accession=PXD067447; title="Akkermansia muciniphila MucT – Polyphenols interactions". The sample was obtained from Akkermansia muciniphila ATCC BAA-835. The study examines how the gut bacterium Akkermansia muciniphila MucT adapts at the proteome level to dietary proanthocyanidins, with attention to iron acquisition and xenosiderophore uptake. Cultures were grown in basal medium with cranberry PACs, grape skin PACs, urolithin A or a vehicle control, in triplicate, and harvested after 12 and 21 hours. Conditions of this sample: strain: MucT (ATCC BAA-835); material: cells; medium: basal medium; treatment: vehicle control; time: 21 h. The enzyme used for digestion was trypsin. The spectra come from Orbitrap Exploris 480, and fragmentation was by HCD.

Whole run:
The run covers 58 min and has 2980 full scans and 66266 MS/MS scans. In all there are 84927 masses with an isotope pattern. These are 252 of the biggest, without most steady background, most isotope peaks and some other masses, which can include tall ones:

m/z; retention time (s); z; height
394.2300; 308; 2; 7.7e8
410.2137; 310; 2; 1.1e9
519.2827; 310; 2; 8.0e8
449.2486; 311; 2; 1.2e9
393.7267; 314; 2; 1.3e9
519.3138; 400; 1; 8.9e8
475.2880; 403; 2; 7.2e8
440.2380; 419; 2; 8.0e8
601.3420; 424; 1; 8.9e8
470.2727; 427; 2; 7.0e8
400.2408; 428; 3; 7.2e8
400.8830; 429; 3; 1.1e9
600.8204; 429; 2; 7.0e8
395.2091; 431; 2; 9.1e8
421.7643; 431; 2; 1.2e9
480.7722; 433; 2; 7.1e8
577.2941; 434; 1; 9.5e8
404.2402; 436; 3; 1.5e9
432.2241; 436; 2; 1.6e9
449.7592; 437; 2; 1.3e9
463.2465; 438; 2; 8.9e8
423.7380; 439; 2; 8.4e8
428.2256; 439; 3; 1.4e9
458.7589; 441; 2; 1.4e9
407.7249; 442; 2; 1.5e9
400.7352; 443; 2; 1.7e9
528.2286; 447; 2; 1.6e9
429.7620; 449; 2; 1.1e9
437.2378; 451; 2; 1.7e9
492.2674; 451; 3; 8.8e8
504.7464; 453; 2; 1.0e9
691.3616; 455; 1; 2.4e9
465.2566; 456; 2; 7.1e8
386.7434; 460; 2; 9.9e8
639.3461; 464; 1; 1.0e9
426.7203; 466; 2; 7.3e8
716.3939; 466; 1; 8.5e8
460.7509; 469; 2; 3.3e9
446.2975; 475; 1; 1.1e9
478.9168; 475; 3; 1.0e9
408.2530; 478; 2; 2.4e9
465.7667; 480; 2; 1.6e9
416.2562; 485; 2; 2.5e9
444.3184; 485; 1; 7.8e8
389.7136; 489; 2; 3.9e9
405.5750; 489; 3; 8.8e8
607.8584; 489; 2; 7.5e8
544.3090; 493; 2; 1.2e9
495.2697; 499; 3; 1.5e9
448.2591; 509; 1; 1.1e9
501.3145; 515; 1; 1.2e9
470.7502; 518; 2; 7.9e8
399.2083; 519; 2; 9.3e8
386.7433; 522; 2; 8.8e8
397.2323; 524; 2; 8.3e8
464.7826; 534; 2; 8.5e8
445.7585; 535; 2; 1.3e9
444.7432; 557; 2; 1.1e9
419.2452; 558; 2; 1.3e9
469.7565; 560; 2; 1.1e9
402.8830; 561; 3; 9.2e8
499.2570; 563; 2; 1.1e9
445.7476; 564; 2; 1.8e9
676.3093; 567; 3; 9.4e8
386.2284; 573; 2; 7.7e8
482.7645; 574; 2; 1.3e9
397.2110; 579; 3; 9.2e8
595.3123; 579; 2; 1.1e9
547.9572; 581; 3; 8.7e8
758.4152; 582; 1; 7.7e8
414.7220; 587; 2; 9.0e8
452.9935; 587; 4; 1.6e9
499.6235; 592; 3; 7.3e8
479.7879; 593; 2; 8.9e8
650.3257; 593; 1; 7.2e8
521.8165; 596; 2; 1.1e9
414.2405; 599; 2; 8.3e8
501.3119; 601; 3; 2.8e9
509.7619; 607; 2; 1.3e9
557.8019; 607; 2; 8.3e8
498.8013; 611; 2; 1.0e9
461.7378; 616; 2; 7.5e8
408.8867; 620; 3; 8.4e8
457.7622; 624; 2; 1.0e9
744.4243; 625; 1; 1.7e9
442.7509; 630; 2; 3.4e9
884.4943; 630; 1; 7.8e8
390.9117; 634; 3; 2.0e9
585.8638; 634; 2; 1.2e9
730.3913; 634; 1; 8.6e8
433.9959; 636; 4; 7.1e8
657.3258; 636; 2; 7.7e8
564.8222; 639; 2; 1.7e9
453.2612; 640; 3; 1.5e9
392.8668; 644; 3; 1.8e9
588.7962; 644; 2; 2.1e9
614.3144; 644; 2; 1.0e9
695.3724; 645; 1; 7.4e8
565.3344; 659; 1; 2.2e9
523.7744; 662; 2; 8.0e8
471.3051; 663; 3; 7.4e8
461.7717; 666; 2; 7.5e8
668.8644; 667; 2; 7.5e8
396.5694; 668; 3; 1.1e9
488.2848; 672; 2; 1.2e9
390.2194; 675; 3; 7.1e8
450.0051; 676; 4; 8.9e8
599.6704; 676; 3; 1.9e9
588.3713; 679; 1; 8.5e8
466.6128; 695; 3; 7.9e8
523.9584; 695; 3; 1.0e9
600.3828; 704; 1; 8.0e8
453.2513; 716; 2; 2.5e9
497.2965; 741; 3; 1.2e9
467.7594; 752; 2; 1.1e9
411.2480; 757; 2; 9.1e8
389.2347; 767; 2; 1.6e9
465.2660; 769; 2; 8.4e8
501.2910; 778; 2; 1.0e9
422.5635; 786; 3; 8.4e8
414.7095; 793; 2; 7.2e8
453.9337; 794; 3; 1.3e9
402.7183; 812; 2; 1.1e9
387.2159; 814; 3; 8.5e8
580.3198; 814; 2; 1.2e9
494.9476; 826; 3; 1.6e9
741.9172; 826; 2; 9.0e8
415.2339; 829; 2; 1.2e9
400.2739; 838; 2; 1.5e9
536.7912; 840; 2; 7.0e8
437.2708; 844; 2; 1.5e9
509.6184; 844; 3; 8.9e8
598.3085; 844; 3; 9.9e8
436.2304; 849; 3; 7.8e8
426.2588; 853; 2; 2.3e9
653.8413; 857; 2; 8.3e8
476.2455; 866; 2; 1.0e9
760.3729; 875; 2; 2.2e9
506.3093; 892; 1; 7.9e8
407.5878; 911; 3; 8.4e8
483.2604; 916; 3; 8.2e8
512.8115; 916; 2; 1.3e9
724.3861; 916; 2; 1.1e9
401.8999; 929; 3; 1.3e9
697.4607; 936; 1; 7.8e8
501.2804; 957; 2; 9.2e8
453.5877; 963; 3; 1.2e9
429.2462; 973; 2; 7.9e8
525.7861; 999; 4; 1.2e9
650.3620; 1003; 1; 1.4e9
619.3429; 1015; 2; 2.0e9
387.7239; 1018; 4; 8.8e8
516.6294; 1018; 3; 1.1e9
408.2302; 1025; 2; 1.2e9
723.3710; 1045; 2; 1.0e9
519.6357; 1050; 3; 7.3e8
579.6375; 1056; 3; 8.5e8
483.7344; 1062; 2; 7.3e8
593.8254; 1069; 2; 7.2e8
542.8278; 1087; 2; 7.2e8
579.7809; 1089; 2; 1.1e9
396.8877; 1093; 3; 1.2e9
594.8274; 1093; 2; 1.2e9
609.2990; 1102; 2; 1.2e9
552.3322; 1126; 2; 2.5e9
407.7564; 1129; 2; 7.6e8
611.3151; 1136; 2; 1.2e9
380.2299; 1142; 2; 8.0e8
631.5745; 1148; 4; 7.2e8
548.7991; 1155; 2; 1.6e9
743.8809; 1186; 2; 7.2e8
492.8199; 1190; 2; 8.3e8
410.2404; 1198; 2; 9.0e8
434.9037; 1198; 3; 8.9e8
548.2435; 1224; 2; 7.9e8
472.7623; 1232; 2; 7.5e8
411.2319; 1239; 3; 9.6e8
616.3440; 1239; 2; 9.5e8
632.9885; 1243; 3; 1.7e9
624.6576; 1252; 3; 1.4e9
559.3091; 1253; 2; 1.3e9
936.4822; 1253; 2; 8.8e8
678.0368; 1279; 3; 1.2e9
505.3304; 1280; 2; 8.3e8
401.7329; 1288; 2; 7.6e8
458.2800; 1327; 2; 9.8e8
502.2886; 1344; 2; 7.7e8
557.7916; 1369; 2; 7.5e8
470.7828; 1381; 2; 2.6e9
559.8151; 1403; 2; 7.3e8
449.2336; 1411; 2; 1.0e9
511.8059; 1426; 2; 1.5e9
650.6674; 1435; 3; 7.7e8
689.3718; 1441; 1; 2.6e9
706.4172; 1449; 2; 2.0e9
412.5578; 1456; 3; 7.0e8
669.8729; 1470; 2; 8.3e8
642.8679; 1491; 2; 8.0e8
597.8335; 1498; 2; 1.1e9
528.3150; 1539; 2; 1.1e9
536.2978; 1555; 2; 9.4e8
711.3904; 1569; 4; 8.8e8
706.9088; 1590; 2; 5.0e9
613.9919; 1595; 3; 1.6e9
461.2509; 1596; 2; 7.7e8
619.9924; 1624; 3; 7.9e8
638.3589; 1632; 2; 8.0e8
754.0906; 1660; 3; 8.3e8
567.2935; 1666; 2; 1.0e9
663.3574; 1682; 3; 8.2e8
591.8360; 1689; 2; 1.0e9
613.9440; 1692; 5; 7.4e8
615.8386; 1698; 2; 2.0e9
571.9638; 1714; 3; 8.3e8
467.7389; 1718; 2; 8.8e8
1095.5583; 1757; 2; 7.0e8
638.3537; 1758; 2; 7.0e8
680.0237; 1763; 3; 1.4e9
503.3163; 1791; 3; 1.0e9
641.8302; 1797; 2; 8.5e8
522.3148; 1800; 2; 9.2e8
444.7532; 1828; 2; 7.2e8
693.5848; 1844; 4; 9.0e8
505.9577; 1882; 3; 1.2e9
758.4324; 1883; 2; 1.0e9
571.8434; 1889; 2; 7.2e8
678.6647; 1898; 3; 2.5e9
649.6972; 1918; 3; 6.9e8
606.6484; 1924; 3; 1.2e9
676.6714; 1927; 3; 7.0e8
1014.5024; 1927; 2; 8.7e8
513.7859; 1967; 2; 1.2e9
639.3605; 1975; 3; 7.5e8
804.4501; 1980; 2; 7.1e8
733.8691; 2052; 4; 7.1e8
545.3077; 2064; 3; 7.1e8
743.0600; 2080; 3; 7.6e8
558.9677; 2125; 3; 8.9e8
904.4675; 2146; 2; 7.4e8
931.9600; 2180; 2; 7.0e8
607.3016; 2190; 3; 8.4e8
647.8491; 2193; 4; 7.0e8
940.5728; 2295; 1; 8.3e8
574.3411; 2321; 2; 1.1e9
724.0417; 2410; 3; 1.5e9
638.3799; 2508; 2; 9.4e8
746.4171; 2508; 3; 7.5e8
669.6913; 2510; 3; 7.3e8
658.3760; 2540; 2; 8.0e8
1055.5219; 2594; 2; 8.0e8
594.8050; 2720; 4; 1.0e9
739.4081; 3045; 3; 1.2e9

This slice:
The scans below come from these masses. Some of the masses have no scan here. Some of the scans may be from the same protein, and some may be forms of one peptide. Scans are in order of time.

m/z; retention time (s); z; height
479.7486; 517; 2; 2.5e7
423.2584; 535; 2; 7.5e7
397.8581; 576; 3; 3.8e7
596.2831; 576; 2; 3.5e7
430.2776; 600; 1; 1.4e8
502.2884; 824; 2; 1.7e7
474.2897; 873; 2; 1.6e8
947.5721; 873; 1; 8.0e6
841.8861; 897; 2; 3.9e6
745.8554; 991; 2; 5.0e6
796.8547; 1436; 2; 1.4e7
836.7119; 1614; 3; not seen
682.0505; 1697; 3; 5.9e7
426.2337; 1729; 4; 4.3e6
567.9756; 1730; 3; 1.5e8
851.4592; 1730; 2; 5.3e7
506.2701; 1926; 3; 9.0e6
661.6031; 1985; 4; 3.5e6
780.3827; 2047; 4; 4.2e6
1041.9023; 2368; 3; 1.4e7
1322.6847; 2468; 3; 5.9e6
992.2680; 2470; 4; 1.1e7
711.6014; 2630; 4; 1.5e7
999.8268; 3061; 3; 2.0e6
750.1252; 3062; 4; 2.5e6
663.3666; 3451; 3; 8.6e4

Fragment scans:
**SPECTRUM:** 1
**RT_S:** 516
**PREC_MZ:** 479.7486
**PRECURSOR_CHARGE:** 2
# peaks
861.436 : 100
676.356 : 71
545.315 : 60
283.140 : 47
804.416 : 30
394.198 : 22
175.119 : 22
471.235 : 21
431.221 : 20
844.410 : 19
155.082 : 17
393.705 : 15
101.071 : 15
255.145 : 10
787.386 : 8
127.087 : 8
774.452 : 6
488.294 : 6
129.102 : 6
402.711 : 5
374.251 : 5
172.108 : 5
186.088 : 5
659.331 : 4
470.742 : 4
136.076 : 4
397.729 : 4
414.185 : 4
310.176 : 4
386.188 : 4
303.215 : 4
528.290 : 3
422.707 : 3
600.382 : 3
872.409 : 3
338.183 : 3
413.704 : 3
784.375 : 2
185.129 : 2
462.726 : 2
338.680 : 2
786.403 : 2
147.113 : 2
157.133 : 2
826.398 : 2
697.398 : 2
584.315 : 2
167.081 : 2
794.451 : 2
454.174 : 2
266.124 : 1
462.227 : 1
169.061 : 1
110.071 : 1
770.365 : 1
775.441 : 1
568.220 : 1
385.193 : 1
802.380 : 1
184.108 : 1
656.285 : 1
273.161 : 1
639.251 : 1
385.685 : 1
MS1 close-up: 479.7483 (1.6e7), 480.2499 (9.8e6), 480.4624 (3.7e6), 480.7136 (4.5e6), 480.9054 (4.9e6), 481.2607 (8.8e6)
Marked peaks: no assignments
Proposed sequence: unknown

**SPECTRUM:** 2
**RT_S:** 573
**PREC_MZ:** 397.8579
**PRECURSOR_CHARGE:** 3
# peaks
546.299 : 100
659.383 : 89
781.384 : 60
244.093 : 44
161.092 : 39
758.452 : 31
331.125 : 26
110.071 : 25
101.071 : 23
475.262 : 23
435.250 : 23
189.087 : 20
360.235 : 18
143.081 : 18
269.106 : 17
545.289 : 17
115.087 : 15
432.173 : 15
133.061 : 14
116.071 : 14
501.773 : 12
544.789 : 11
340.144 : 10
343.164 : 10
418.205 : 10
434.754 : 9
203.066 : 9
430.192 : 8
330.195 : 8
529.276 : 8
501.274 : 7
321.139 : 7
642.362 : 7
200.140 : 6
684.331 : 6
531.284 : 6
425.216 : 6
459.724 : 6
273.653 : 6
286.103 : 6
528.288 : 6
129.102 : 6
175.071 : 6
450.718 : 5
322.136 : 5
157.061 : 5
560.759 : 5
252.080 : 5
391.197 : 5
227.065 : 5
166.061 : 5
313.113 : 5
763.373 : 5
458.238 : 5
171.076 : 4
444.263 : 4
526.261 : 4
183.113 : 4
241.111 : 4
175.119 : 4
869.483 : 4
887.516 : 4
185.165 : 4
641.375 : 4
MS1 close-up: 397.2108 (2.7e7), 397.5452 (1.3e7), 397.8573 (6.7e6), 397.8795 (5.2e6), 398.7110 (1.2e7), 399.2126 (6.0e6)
Marked peaks: y7 781.384; Imm-H 110.071; b2 143.081; a2 115.087; y6 684.331; y3 425.216; y8^2+ 459.724; y8-18^2+ 450.718; y10^2+ 560.759; y7^2+ 391.197; y7-18 763.373; y4 526.261; y1 175.119
Proposed sequence: AAMHPGTTSYR
Reliability: confident
Source protein: Dihydroorotase, multifunctional complex type (Amuc_0111, B2ULR2)
Probable co-eluting peptide: TSDQVLADRGK, charge 3, m/z 397.21; its peaks: b2 189.087; y3 360.235; b4 432.173; y4 475.262; y5 546.299; y6 659.383; y7 758.452

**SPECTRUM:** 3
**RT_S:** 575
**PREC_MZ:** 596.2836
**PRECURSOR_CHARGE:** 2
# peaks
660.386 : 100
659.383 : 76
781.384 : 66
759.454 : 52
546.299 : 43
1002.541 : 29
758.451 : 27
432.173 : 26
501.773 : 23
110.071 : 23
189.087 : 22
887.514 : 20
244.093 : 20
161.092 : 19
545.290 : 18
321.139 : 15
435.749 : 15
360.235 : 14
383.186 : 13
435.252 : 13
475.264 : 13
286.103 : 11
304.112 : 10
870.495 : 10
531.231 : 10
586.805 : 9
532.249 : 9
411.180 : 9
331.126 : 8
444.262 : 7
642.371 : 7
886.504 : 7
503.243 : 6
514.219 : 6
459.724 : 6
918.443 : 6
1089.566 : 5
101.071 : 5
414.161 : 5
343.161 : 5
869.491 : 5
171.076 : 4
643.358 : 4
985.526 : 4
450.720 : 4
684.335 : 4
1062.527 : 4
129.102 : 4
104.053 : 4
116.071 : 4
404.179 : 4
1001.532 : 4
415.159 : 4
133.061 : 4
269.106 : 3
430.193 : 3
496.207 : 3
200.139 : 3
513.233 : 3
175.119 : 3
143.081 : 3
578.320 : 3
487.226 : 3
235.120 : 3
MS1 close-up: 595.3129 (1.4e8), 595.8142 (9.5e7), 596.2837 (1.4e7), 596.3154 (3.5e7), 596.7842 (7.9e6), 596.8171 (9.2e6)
The same neutral mass as scan 2, in a different charge state and at about the same time. The peaks in common include scan 2's b2, y1, y6, y7 and y8^2+.
Marked peaks: y7 781.384; Imm-H 110.071; a4 383.186; b4 411.180; y8^2+ 459.724; y8 918.443; y8-18^2+ 450.720; y6 684.335; Imm-M 104.053; y1 175.119; b2 143.081
Proposed sequence: AAMHPGTTSYR
Reliability: probable
Source protein: Dihydroorotase, multifunctional complex type (Amuc_0111, B2ULR2)
Probable co-eluting peptide: TSDQVLADRGK, charge 2, m/z 595.31; its peaks: b2 189.087; b3 304.112; y3 360.235; b4 432.173; y4 475.264; y5 546.299; y6 659.383; y7 758.451; y8 886.504; y9 1001.532

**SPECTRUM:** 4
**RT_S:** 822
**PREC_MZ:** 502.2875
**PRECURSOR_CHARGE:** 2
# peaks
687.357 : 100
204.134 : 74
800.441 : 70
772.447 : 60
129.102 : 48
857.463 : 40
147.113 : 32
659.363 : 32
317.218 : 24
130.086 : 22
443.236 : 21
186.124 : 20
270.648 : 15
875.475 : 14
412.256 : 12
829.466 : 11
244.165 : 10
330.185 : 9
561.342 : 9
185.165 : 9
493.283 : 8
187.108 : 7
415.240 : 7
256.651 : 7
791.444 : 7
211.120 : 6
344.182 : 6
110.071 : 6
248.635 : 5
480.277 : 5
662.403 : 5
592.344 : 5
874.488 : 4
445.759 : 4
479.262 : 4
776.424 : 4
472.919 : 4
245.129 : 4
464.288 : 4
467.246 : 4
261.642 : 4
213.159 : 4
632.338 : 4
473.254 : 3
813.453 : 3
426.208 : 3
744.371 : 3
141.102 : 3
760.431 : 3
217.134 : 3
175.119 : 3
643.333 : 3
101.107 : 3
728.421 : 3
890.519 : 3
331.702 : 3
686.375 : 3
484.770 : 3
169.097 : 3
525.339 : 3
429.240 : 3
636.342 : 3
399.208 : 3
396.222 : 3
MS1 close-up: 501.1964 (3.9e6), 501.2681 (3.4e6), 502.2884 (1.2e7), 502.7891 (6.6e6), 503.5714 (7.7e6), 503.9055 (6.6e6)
Marked peaks: b6 687.357; y2 204.134; b7 800.441; a7 772.447; y1-18 129.102; b8 857.463; y1 147.113; a6 659.363; y3 317.218; y1-17 130.086; b4 443.236; y2-18 186.124; b5^2+ 270.648; a8 829.466; y5 561.342; precursor-18^2+ 493.283; y2-17 187.108; a4 415.240; b2-17 211.120; b6^2+ 344.182; y7 776.424; int PF 245.129; y4 464.288; b5-18^2+ 261.642; b4-17 426.208; int PF-28 217.134; Imm-K 101.107
Proposed sequence: ARNTPFLGK
Reliability: confident
Source protein: Dihydroorotase, multifunctional complex type (Amuc_0111, B2ULR2)

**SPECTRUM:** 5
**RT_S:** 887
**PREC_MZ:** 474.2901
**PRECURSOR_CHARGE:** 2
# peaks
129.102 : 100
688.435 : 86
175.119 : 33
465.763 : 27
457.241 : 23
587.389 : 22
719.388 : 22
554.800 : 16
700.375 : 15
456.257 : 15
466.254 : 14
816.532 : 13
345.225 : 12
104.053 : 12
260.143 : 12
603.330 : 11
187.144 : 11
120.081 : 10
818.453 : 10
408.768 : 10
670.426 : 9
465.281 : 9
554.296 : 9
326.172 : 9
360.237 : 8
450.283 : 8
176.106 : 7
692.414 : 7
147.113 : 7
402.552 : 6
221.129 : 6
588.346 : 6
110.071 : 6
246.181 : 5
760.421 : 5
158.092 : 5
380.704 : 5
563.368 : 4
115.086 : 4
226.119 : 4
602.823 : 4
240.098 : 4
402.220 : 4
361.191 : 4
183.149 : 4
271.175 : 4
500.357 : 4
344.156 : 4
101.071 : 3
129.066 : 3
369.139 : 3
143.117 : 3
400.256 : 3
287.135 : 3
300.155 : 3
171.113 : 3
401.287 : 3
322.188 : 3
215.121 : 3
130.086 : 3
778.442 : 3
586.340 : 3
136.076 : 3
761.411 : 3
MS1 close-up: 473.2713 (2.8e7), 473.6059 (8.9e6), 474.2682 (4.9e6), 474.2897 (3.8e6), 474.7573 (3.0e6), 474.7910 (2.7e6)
Marked peaks: y6 688.435; y1 175.119; y5 587.389; y7 816.532; Imm-M 104.053; b2 260.143; y7^2+ 408.768; y6-18 670.426; precursor-18^2+ 465.281; y1-17 158.092; b3 361.191; y2-17 271.175; y4 500.357; y7-17^2+ 400.256; y3 401.287
Proposed sequence: MKTSVLIR
Reliability: confident
Source protein: Dihydroorotase, multifunctional complex type (Amuc_0111, B2ULR2)

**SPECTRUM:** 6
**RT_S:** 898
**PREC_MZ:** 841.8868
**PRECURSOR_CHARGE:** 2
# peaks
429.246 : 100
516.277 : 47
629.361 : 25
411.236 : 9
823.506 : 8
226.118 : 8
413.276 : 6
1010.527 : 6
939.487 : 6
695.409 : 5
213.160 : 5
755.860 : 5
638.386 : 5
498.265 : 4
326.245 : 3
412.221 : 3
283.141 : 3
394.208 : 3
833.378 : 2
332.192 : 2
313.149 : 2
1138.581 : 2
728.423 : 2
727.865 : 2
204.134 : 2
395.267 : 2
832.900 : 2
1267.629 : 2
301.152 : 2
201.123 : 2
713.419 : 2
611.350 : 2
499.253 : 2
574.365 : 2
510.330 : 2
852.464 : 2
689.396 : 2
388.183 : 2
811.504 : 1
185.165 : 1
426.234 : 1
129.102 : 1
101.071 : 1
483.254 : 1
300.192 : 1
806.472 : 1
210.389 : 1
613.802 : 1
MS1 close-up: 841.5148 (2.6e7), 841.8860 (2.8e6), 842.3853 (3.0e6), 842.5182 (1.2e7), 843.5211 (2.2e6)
Marked peaks: y9 1010.527; y8 939.487; y14^2+ 755.860; precursor-17^2+ 833.378; y10 1138.581; y11 1267.629; y2-17 201.123; y5 574.365; y7 852.464; y6 689.396; y1-18 129.102; Imm-Q 101.071
Proposed sequence: GDGGEEQASYDSLRAK
Reliability: probable
Source protein: Dihydroorotase, multifunctional complex type (Amuc_0111, B2ULR2)

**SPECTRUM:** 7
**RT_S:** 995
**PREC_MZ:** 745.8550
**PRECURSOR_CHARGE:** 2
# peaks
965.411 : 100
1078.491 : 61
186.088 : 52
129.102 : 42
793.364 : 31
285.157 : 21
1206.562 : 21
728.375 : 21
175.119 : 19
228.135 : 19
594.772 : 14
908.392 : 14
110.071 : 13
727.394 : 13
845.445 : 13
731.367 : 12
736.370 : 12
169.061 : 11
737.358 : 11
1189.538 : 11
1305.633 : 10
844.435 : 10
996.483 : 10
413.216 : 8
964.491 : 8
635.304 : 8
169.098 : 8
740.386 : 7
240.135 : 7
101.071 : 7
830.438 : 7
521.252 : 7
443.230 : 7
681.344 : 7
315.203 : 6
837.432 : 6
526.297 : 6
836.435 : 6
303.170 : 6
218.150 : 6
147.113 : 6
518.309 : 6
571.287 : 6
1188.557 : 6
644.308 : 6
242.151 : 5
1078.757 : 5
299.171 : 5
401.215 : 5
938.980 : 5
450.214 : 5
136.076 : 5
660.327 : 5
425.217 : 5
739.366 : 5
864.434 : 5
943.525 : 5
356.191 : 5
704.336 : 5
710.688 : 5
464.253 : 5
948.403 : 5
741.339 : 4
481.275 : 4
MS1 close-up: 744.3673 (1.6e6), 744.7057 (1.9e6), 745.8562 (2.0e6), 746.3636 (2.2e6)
Marked peaks: y10 965.411; y11 1078.491; b2 186.088; y8 793.364; b3 285.157; y12 1206.562; y1 175.119; int QV 228.135; y12-18^2+ 594.772; y9 908.392; b2-17 169.061; b8-18 737.358; y12-17 1189.538; y13 1305.633; b4 413.216; Imm-Q 101.071; y5 521.252; b5 526.297; y12-18 1188.557; y13-18^2+ 644.308; int QL 242.151; int QLG 299.171; y4 450.214; int QVQ 356.191
Proposed sequence: GQVQLGDGTNACTAR
Reliability: confident
Source protein: Outer membrane autotransporter barrel domain protein (Amuc_0584, B2UPE4)

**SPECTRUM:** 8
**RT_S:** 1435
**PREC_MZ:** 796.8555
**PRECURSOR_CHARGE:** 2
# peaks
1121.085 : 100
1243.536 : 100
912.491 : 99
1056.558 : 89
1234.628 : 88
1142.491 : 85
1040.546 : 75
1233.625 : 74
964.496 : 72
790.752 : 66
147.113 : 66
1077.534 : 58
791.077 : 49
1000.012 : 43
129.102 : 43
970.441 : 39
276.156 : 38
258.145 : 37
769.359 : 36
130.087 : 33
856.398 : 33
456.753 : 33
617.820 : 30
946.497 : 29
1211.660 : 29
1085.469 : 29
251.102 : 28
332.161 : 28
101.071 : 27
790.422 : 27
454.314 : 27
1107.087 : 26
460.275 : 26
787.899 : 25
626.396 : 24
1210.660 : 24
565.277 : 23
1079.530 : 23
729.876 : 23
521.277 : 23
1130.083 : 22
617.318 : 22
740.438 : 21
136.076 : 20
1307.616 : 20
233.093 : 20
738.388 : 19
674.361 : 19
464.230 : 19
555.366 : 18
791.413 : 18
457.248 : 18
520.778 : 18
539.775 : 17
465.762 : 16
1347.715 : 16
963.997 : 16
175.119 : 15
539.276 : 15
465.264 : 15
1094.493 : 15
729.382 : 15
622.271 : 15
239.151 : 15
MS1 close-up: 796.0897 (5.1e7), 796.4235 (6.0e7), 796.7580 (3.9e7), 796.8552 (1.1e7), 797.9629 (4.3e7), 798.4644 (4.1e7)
Marked peaks: y12 1243.536; y11 1142.491; y9 970.441; int VTG 258.145; y7 769.359; y8 856.398; y10 1085.469; b2 251.102; b3-18 332.161; y5 565.277; Imm-Y 136.076; b2-18 233.093; y4 464.230; y1 175.119; y12^2+ 622.271
Proposed sequence: YSVTGDNSGFTGTMR
Reliability: confident
Source protein: Outer membrane autotransporter barrel domain protein (Amuc_0584, B2UPE4)

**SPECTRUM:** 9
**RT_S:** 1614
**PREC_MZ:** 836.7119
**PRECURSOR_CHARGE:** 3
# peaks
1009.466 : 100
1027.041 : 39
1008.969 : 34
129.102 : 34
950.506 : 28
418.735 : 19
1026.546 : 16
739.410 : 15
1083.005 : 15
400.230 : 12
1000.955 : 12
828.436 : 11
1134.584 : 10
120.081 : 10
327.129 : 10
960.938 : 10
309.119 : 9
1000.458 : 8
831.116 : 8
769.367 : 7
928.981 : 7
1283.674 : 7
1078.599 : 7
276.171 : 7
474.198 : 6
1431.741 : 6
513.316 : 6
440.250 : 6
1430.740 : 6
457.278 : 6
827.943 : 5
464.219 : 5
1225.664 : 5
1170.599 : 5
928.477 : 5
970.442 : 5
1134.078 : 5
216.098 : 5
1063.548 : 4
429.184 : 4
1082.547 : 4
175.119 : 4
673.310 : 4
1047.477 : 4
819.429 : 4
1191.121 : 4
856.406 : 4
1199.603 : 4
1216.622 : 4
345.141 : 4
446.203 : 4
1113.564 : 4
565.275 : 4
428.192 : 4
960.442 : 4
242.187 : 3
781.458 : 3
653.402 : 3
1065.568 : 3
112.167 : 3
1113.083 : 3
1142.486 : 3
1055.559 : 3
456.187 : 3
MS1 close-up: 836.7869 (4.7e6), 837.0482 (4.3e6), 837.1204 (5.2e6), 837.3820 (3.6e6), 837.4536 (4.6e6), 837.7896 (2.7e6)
Compared with scan 8, the neutral mass is about 915.42 Da heavier. Recurring here: scan 8's y1, y4, y5, y7, y8, y9 and y11.
Marked peaks: y20^2+ 1008.969; y20-17^2+ 13C 1000.955; Imm-F 120.081; b4-18 327.129; y20-17^2+ 1000.458; y7 769.367; b5-18 474.198; y4 464.219; y9 970.442; a3 216.098; y1 175.119; y8 856.406; b4 345.141; y5 565.275; y19^2+ 960.442; y11 1142.486
Proposed sequence: EGGTFPGGGRYSVTGDNSGFTGTMR
Reliability: probable
Source protein: Outer membrane autotransporter barrel domain protein (Amuc_0584, B2UPE4)

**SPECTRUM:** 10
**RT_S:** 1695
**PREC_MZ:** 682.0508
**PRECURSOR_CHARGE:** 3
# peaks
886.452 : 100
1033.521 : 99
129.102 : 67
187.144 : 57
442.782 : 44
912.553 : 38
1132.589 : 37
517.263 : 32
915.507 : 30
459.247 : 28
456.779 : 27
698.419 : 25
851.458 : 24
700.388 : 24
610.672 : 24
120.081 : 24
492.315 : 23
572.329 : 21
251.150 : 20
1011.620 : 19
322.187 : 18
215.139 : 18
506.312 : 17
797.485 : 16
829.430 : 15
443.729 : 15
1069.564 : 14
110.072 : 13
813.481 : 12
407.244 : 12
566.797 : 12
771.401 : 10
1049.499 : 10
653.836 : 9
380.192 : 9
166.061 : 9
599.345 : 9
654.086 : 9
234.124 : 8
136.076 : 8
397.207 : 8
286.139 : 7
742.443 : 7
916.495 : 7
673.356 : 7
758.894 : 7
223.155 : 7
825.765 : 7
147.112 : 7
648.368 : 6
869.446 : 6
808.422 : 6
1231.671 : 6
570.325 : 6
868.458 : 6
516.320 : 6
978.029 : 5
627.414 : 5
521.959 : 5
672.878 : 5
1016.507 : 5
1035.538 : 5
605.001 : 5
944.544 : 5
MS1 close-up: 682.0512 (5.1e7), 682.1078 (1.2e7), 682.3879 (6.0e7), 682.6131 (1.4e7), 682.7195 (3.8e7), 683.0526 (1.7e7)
Marked peaks: y7 886.452; y8 1033.521; a2 187.144; b9 912.553; y9 1132.589; y8^2+ 517.263; y16^2+ 915.507; y3 459.247; b9^2+ 456.779; y15^2+ 851.458; y5 700.388; y16^3+ 610.672; Imm-F 120.081; y4 572.329; int LH 251.150; b10 1011.620; y2 322.187; b2 215.139; b10^2+ 506.312; y6 829.430; y7^2+ 443.729; Imm-H 110.072; b8 813.481; b8^2+ 407.244; y9^2+ 566.797; int VDA 286.139; b7 742.443; y13^2+ 758.894; int LH-28 223.155; y17^3+ 648.368; b6 627.414; b13^2+ 672.878
Proposed sequence: TLKGKVDAVVFGEQLHRF
Reliability: confident
Source protein: Dihydroorotase, multifunctional complex type (Amuc_0111, B2ULR2)

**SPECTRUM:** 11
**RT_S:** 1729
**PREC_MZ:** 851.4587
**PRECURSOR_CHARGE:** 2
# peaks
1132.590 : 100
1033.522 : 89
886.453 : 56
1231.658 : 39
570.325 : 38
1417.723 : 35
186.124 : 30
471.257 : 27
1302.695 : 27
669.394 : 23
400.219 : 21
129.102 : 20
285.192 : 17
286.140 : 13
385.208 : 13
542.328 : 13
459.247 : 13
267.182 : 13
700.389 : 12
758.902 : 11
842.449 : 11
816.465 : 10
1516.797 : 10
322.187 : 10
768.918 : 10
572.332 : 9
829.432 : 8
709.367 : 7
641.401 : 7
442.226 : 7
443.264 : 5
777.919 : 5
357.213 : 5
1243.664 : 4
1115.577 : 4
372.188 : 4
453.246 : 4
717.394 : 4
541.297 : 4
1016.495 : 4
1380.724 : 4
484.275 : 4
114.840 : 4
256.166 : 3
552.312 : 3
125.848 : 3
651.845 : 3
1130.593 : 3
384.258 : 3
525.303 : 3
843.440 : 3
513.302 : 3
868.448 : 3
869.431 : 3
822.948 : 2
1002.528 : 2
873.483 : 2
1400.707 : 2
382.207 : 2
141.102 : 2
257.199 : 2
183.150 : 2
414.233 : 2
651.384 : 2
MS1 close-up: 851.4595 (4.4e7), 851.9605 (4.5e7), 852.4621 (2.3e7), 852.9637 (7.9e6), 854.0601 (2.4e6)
Relative to scan 10, the neutral mass is about 342.23 Da lighter. The peaks in common include scan 10's y3, y4, y5, y6, y7, y8, y9 and y13^2+. Shifted by that mass: that scan's b6 to 285.192 (b3 here), b7 to 400.219 (b4 here), b8 to 471.257 (b5 here), b9 to 570.325 (b6 here), b10 to 669.394 (b7 here).
Marked peaks: y9 1132.590; y8 1033.522; y7 886.453; y10 1231.658; b6 570.325; y12 1417.723; b2 186.124; b5 471.257; y11 1302.695; b7 669.394; b4 400.219; b3 285.192; int VDA 286.140; int VDAV 385.208; a6 542.328; y3 459.247; b3-18 267.182; y5 700.389; y13^2+ 758.902; precursor-18^2+ 842.449; b8 816.465; y13 1516.797; y2 322.187; b14^2+ 768.918; y4 572.332; y6 829.432; y12^2+ 709.367; a7 641.401; a5 443.264; b12 1243.664; b5-18 453.246; y8-17 1016.495; b13 1380.724; b6-18 552.312; y11^2+ 651.845; b11 1130.593; y7-18 868.448; y7-17 869.431; y14^2+ 822.948; b10 1002.528; b9 873.483; y12-17 1400.707; b4-18 382.207; a3 257.199; int KVDA 414.233; b7-18 651.384
Proposed sequence: GKVDAVVFGEQLHRF
Reliability: confident
Source protein: Dihydroorotase, multifunctional complex type (Amuc_0111, B2ULR2)

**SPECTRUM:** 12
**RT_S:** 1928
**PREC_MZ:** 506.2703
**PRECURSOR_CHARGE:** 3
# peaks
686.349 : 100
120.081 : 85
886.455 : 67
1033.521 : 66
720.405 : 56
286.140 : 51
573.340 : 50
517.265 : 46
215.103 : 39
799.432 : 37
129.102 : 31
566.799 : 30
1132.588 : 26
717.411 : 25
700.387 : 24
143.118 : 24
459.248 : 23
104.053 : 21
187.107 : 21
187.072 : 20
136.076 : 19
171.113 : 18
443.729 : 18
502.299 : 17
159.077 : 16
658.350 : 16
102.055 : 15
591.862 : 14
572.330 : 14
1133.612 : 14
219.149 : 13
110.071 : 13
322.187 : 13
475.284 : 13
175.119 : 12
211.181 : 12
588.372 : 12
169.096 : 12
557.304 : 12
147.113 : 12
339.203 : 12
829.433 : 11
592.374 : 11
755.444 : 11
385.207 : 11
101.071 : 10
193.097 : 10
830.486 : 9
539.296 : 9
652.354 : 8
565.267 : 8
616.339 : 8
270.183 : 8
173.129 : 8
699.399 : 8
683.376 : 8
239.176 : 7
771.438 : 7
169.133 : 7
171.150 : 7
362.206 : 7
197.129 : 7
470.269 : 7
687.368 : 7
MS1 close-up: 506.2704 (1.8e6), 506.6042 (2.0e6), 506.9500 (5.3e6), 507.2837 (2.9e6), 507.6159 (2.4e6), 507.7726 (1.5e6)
Relative to scan 11, the neutral mass is about 185.11 Da lighter. Recurring here: that scan's y2, y3, y4, y5, y6, y7, y8 and y9. Moved by the same mass: that scan's b4 to 215.103 (b2 here), b5 to 286.140 (b3 here), b6 to 385.207 (b4 here).
Marked peaks: Imm-F 120.081; y7 886.455; y8 1033.521; b3 286.140; y8^2+ 517.265; b2 215.103; y9^2+ 566.799; y9 1132.588; y5 700.387; int AV-28 143.118; y3 459.248; a2 187.107; int DA 187.072; int AV 171.113; y7^2+ 443.729; int DA-28 159.077; Imm-E 102.055; y4 572.330; Imm-H 110.071; y2 322.187; y6 829.433; b4 385.207; Imm-Q 101.071; y10^2+ 616.339; int AVV 270.183
Proposed sequence: VDAVVFGEQLHRF
Reliability: confident
Source protein: Dihydroorotase, multifunctional complex type (Amuc_0111, B2ULR2)

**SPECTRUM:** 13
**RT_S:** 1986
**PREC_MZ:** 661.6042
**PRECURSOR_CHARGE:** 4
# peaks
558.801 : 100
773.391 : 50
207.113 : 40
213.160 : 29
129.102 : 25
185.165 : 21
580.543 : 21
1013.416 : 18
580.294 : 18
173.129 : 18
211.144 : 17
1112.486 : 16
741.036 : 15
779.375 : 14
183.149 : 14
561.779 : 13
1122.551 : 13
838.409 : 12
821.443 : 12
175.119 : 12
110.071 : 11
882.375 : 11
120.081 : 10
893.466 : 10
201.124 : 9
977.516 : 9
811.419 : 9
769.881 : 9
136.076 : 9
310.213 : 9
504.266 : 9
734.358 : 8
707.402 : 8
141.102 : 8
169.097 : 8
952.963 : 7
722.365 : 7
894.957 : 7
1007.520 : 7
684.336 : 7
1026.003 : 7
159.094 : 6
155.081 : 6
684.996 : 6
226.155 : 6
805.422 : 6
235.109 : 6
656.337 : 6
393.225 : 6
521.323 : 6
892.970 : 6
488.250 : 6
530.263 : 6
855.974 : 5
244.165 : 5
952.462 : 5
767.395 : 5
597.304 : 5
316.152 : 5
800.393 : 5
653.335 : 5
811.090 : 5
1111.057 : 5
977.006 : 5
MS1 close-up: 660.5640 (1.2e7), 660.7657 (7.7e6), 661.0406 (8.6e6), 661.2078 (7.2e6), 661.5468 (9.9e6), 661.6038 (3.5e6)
Marked peaks: y20^3+ 773.391; b2 213.160; a2 185.165; y20^4+ 13C 580.543; y20^4+ 580.294; y19^3+ 741.036; y14^2+ 838.409; y1 175.119; Imm-H 110.071; Imm-F 120.081; y21^3+ 13C 811.419; y13^2+ 769.881; int VLP 310.213; y12^2+ 734.358; y16^2+ 13C 952.963; y15^2+ 894.957; y17^3+ 684.336; y17^2+ 1026.003; y4-17 530.263; y16^2+ 952.462; y21^3+ 811.090; y19^2+ 1111.057
Proposed sequence: LVLPGLFDIHAHLCQPGREDKER
Reliability: likely
Also possible: LVLPGLFDLHAHLCQPGREDKER, unlikely
These differ only by I and L, which have the same mass.
Source protein: Dihydroorotase, multifunctional complex type (Amuc_0111, B2ULR2)

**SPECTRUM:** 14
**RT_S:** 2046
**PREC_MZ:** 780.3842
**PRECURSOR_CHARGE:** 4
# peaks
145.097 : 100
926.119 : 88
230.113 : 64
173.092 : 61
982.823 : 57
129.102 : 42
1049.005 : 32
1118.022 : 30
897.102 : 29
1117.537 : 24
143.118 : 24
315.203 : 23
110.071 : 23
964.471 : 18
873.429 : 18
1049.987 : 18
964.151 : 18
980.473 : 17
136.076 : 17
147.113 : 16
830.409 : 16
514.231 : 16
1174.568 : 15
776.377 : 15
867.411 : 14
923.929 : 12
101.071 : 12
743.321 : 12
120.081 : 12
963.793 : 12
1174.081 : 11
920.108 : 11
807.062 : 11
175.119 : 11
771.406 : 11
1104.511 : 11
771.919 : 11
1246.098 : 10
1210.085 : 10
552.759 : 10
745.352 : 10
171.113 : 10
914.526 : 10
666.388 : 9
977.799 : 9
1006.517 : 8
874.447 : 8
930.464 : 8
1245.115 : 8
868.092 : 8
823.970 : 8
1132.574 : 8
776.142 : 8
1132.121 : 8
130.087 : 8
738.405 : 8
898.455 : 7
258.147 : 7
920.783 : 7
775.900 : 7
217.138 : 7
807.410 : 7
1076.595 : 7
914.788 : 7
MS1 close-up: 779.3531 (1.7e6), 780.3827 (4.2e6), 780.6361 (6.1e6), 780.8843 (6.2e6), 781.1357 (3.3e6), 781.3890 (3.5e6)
Marked peaks: a2 145.097; y24^3+ 926.119; b3 230.113; b2 173.092; y26^3+ 982.823; y1-18 129.102; y17^2+ 1049.005; y23^3+ 897.102; y18^2+ 1117.537; int GL-28 143.118; Imm-H 110.071; y22^3+ 873.429; y16^2+ 980.473; Imm-Y 136.076; y1 147.113; y21^3+ 830.409; y4 514.231; y15^2+ 923.929; y12^2+ 743.321; Imm-F 120.081; y25^3+ 963.793; y19^2+ 1174.081; y9 1104.511; y9^2+ 552.759; y18^3+ 745.352; int GL 171.113; y21^2+ 1245.115; y1-17 130.087; int GLS 258.147
Proposed sequence: TAGLSAEAALHHLLFTHEDVGRYDTCYK
Reliability: confident
Source protein: Dihydroorotase, multifunctional complex type (Amuc_0111, B2ULR2)

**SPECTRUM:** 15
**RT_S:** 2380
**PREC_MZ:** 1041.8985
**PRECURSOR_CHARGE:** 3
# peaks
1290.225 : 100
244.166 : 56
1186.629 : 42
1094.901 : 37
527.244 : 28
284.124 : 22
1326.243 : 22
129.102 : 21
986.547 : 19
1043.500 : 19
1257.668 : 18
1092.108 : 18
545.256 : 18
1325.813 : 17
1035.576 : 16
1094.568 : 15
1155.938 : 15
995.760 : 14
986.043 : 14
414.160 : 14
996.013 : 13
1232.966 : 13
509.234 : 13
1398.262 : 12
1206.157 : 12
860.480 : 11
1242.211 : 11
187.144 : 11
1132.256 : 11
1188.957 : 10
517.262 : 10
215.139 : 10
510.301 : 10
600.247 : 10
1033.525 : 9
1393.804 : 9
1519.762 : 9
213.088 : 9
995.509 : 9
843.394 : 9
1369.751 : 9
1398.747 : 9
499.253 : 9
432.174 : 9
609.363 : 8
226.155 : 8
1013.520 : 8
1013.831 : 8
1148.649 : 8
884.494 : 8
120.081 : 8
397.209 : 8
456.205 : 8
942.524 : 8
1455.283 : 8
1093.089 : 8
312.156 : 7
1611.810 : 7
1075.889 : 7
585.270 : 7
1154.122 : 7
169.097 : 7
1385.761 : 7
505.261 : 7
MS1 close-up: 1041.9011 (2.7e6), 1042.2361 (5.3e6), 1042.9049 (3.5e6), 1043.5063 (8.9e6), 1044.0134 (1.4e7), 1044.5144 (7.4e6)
Marked peaks: y27^2+ 1290.225; y12 1186.629; b6-18 527.244; int PAD 284.124; y1-18 129.102; y21^2+ 13C 986.547; y13 1257.668; y23^2+ 1092.108; b6 545.256; y22^2+ 1035.576; y21^2+ 986.043; y8 860.480; a2 187.144; a6 517.262; b2 215.139; int PADLLV 609.363; y24^2+ 1148.649; int PADL 397.209; b5-18 456.205; y20^2+ 942.524; y31^2+ 1455.283; b3-18 312.156; y14 1385.761; y5 505.261
Proposed sequence: LTDGSAPADLLVSGGVITAKAPAGTLLESAAEK
Reliability: probable
Source protein: Dihydroorotase, multifunctional complex type (Amuc_0111, B2ULR2)

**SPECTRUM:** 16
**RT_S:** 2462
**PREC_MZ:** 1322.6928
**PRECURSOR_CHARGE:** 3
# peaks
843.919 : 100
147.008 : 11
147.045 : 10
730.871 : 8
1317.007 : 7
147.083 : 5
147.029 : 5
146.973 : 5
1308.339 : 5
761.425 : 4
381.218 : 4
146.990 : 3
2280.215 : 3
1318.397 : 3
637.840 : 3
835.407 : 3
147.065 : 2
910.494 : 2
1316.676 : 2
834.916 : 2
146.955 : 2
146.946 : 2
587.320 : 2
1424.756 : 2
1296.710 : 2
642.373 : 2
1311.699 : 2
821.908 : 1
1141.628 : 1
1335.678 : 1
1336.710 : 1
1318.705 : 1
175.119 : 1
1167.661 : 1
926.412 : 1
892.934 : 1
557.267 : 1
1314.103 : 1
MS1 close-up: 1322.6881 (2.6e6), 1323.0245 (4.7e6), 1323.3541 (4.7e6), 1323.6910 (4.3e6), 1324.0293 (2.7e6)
Marked peaks: y15^2+ 843.919; y13^2+ 730.871; precursor-17^3+ 1317.007; y6 761.425; y6^2+ 381.218; b22 2280.215; y11^2+ 637.840; y15-17^2+ 835.407; b18^2+ 910.494; precursor-18^3+ 1316.676; y15-18^2+ 834.916; y10^2+ 587.320; b14 1424.756; b12 1296.710; b6 642.373; y25^2+ 1335.678; b13-17 1336.710; y1 175.119; b11 1167.661
Proposed sequence: RLMGLAPVSLEEGAPANLVVFDPEGETPVTDETLRSR
Reliability: probable
Source protein: Dihydroorotase, multifunctional complex type (Amuc_0111, B2ULR2)

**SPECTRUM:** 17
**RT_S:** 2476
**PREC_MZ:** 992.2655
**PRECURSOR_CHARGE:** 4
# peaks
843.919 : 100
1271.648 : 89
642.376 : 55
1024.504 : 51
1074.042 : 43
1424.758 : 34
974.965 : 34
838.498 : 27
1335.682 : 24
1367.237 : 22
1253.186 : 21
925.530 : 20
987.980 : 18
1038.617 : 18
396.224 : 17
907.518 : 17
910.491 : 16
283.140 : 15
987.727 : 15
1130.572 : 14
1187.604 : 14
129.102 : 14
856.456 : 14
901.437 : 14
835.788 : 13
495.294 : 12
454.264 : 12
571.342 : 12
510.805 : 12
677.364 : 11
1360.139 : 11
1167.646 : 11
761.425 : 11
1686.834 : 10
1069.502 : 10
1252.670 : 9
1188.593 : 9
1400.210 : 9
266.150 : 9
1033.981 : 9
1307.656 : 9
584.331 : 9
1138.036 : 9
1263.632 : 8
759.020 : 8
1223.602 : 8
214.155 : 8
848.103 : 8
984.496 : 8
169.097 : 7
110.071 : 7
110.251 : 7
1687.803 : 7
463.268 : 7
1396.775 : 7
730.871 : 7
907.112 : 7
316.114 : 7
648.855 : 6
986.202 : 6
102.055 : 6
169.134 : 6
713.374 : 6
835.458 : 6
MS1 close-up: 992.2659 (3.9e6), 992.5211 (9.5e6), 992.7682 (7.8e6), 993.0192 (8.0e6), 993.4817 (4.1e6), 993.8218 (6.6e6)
The same neutral mass as scan 16, at another charge and at about the same time. Recurring here: that scan's b6, b11, b14, b18^2+, y6, y13^2+, y15^2+ and y25^2+.
Marked peaks: y15^2+ 843.919; y23^2+ 1271.648; b6 642.376; y18^2+ 1024.504; y19^2+ 1074.042; b14 1424.758; y17^2+ 974.965; b8 838.498; y25^2+ 1335.682; b9 925.530; b10 1038.617; int PANL 396.224; b9-18 907.518; b18^2+ 910.491; int PAN 283.140; y20^2+ 1130.572; y21^2+ 1187.604; y16^2+ 901.437; int PANLV 495.294; b9-18^2+ 454.264; b5 571.342; b10-18^2+ 510.805; b13^2+ 677.364; b11 1167.646; y6 761.425; y15 1686.834; y26^2+ 1400.210; b11^2+ 584.331; y23^3+ 848.103; int AP 169.097; b9^2+ 463.268; y13^2+ 730.871; int EEG 316.114; b12^2+ 648.855; Imm-E 102.055
Proposed sequence: RLMGLAPVSLEEGAPANLVVFDPEGETPVTDETLRSR
Reliability: confident
Source protein: Dihydroorotase, multifunctional complex type (Amuc_0111, B2ULR2)

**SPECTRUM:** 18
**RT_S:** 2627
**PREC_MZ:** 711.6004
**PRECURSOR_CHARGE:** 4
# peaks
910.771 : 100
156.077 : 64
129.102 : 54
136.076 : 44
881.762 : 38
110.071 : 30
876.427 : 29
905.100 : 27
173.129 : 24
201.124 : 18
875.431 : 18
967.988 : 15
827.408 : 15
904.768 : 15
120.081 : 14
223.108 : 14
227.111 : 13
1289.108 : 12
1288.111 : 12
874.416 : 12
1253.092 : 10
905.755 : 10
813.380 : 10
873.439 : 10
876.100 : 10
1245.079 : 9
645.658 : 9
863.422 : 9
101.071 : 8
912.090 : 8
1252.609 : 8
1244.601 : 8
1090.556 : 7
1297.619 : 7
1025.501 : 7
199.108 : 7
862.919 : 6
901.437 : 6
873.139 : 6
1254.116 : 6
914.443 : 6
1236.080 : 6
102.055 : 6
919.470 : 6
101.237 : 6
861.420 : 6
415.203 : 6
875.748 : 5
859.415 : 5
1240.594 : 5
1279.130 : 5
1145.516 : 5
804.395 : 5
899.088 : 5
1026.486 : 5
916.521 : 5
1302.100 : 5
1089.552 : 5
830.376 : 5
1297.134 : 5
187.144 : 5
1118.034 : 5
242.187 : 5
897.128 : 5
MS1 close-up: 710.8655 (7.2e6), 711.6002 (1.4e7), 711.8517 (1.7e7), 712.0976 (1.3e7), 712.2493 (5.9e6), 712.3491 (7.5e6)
Marked peaks: no assignments
Proposed sequence: unknown

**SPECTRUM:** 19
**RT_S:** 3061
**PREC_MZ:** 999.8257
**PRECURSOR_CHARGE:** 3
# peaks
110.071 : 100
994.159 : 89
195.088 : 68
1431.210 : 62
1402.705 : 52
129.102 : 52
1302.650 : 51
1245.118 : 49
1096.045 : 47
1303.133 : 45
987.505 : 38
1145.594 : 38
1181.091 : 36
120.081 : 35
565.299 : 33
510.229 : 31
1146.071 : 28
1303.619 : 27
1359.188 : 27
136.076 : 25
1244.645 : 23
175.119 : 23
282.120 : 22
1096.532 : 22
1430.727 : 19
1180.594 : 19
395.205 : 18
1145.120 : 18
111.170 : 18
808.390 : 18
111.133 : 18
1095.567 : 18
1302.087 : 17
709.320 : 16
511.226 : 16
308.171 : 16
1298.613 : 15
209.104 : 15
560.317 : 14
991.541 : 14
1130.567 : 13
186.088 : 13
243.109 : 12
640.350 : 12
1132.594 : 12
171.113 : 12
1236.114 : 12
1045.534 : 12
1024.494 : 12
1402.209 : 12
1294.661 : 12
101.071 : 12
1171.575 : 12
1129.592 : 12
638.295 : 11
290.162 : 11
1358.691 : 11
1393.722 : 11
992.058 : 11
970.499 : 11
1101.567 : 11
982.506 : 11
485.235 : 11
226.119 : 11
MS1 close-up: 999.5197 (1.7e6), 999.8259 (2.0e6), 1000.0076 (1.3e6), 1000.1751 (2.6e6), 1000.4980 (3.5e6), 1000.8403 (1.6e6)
Marked peaks: Imm-H 110.071; precursor-17^3+ 994.159; b2 195.088; y18^2+ 987.505; y22^2+ 13C 1181.091; Imm-F 120.081; y10^2+ 565.299; b5 510.229; y25^2+ 13C 1359.188; y23^2+ 1244.645; y1 175.119; b3 282.120; y27^2+ 1430.727; y22^2+ 1180.594; b4 395.205; b8 808.390; b7 709.320; b25^2+ 1298.613; y5 560.317; y6-17 640.350; int AV 171.113; y23-17^2+ 1236.114; y26^2+ 1402.209; Imm-Q 101.071; y22-18^2+ 1171.575; y10 1129.592; b6 638.295; y25^2+ 1358.691
Proposed sequence: HGSIDQAVTDFLGALNNDMLNNPSAARR
Reliability: probable
Source protein: Outer membrane autotransporter barrel domain protein (Amuc_0584, B2UPE4)

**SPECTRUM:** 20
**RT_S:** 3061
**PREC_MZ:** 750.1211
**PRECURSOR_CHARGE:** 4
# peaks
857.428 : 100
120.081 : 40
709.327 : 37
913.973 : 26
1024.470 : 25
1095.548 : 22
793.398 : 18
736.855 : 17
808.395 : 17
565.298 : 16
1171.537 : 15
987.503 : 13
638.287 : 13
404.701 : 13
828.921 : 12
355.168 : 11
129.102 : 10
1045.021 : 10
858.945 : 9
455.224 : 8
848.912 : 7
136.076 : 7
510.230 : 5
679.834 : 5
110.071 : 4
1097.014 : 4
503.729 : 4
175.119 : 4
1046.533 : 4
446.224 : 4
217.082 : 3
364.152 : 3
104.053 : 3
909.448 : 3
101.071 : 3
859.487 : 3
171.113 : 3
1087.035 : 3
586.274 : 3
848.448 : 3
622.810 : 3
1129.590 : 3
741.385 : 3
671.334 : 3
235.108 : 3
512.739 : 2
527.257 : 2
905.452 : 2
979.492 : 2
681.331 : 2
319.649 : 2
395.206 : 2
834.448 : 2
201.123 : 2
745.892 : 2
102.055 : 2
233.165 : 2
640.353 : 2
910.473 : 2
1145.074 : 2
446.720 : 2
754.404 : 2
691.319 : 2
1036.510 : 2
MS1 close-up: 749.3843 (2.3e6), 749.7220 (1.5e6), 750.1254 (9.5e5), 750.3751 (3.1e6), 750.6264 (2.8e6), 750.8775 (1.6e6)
Same neutral mass as scan 19, in a different charge state and at about the same time. Shared peaks include that scan's b5, b6, b7, b8, y1, y10, y10^2+ and y18^2+.
Marked peaks: y16^2+ 857.428; Imm-F 120.081; b7 709.327; y17^2+ 913.973; b10 1024.470; y20^2+ 1095.548; y14^2+ 793.398; y13^2+ 736.855; b8 808.395; y10^2+ 565.298; b11 1171.537; y18^2+ 987.503; b6 638.287; b8^2+ 404.701; y15^2+ 828.921; b7^2+ 355.168; y19^2+ 1045.021; b9^2+ 455.224; y16-17^2+ 848.912; b5 510.230; y12^2+ 679.834; Imm-H 110.071; b10-18^2+ 503.729; y1 175.119; b9-18^2+ 446.224; int TD 217.082; int TDF 364.152; Imm-M 104.053; b9 909.448; Imm-Q 101.071; int AV 171.113; y20-17^2+ 1087.035; b11^2+ 586.274; y11^2+ 622.810; y10 1129.590; b13^2+ 671.334; b10^2+ 512.739; y17-17^2+ 905.452; a7 681.331; b6^2+ 319.649; b4 395.206; int SI 201.123; y6-17 640.353; y21^2+ 1145.074; y7-17 754.404; b7-18 691.319; y19-17^2+ 1036.510
Proposed sequence: HGSIDQAVTDFLGALNNDMLNNPSAARR
Reliability: confident
Source protein: Outer membrane autotransporter barrel domain protein (Amuc_0584, B2UPE4)

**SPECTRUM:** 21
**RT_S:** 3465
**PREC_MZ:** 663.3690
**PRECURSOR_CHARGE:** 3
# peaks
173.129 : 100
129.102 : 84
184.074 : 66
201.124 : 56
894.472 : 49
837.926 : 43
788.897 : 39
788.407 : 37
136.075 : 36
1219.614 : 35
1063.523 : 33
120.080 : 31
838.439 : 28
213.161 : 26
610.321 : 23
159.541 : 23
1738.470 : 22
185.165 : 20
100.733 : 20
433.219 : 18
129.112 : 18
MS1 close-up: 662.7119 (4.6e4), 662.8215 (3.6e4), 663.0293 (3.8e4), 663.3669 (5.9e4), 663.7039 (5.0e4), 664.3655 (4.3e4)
Marked peaks: no assignments
Proposed sequence: no reliable match

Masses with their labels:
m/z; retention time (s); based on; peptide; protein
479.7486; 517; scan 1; unknown; -
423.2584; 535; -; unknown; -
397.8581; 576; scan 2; AAMHPGTTSYR; Dihydroorotase, multifunctional complex type (B2ULR2)
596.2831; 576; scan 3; AAMHPGTTSYR; Dihydroorotase, multifunctional complex type (B2ULR2)
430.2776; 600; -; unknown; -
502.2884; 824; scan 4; ARNTPFLGK; Dihydroorotase, multifunctional complex type (B2ULR2)
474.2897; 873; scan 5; MKTSVLIR; Dihydroorotase, multifunctional complex type (B2ULR2)
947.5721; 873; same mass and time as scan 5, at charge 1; MKTSVLIR; Dihydroorotase, multifunctional complex type (B2ULR2)
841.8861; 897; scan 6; GDGGEEQASYDSLRAK; Dihydroorotase, multifunctional complex type (B2ULR2)
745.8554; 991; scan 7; GQVQLGDGTNACTAR; Outer membrane autotransporter barrel domain protein (B2UPE4)
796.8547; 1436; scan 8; YSVTGDNSGFTGTMR; Outer membrane autotransporter barrel domain protein (B2UPE4)
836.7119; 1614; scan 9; EGGTFPGGGRYSVTGDNSGFTGTMR; Outer membrane autotransporter barrel domain protein (B2UPE4)
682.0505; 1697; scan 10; TLKGKVDAVVFGEQLHRF; Dihydroorotase, multifunctional complex type (B2ULR2)
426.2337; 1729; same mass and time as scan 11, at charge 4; GKVDAVVFGEQLHRF; Dihydroorotase, multifunctional complex type (B2ULR2)
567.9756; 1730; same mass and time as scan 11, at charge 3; GKVDAVVFGEQLHRF; Dihydroorotase, multifunctional complex type (B2ULR2)
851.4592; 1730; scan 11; GKVDAVVFGEQLHRF; Dihydroorotase, multifunctional complex type (B2ULR2)
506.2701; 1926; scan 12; VDAVVFGEQLHRF; Dihydroorotase, multifunctional complex type (B2ULR2)
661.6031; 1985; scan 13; LVLPGLFDIHAHLCQPGREDKER (I or L uncertain); Dihydroorotase, multifunctional complex type (B2ULR2)
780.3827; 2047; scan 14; TAGLSAEAALHHLLFTHEDVGRYDTCYK; Dihydroorotase, multifunctional complex type (B2ULR2)
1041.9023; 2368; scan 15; LTDGSAPADLLVSGGVITAKAPAGTLLESAAEK; Dihydroorotase, multifunctional complex type (B2ULR2)
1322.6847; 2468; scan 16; RLMGLAPVSLEEGAPANLVVFDPEGETPVTDETLRSR; Dihydroorotase, multifunctional complex type (B2ULR2)
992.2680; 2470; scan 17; RLMGLAPVSLEEGAPANLVVFDPEGETPVTDETLRSR; Dihydroorotase, multifunctional complex type (B2ULR2)
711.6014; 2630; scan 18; unknown; -
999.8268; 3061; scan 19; HGSIDQAVTDFLGALNNDMLNNPSAARR; Outer membrane autotransporter barrel domain protein (B2UPE4)
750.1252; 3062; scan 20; HGSIDQAVTDFLGALNNDMLNNPSAARR; Outer membrane autotransporter barrel domain protein (B2UPE4)
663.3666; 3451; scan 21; unknown; -

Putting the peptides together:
- Scans 2, 3, 4, 5, 6, 10, 11, 12, 13, 14, 15, 16 and 17: 11 peptides of Dihydroorotase, multifunctional complex type (Amuc_0111, B2ULR2). These scans cover residues 1-8, 12-44, 52-74, 130-145, 190-200, 250-277 and 361-424 of its 424 residues.
- Scans 7, 8, 9, 19 and 20: 4 peptides of Outer membrane autotransporter barrel domain protein (Amuc_0584, B2UPE4). These scans cover residues 259-273, 1014-1038 and 1946-1973 of its 2302 residues.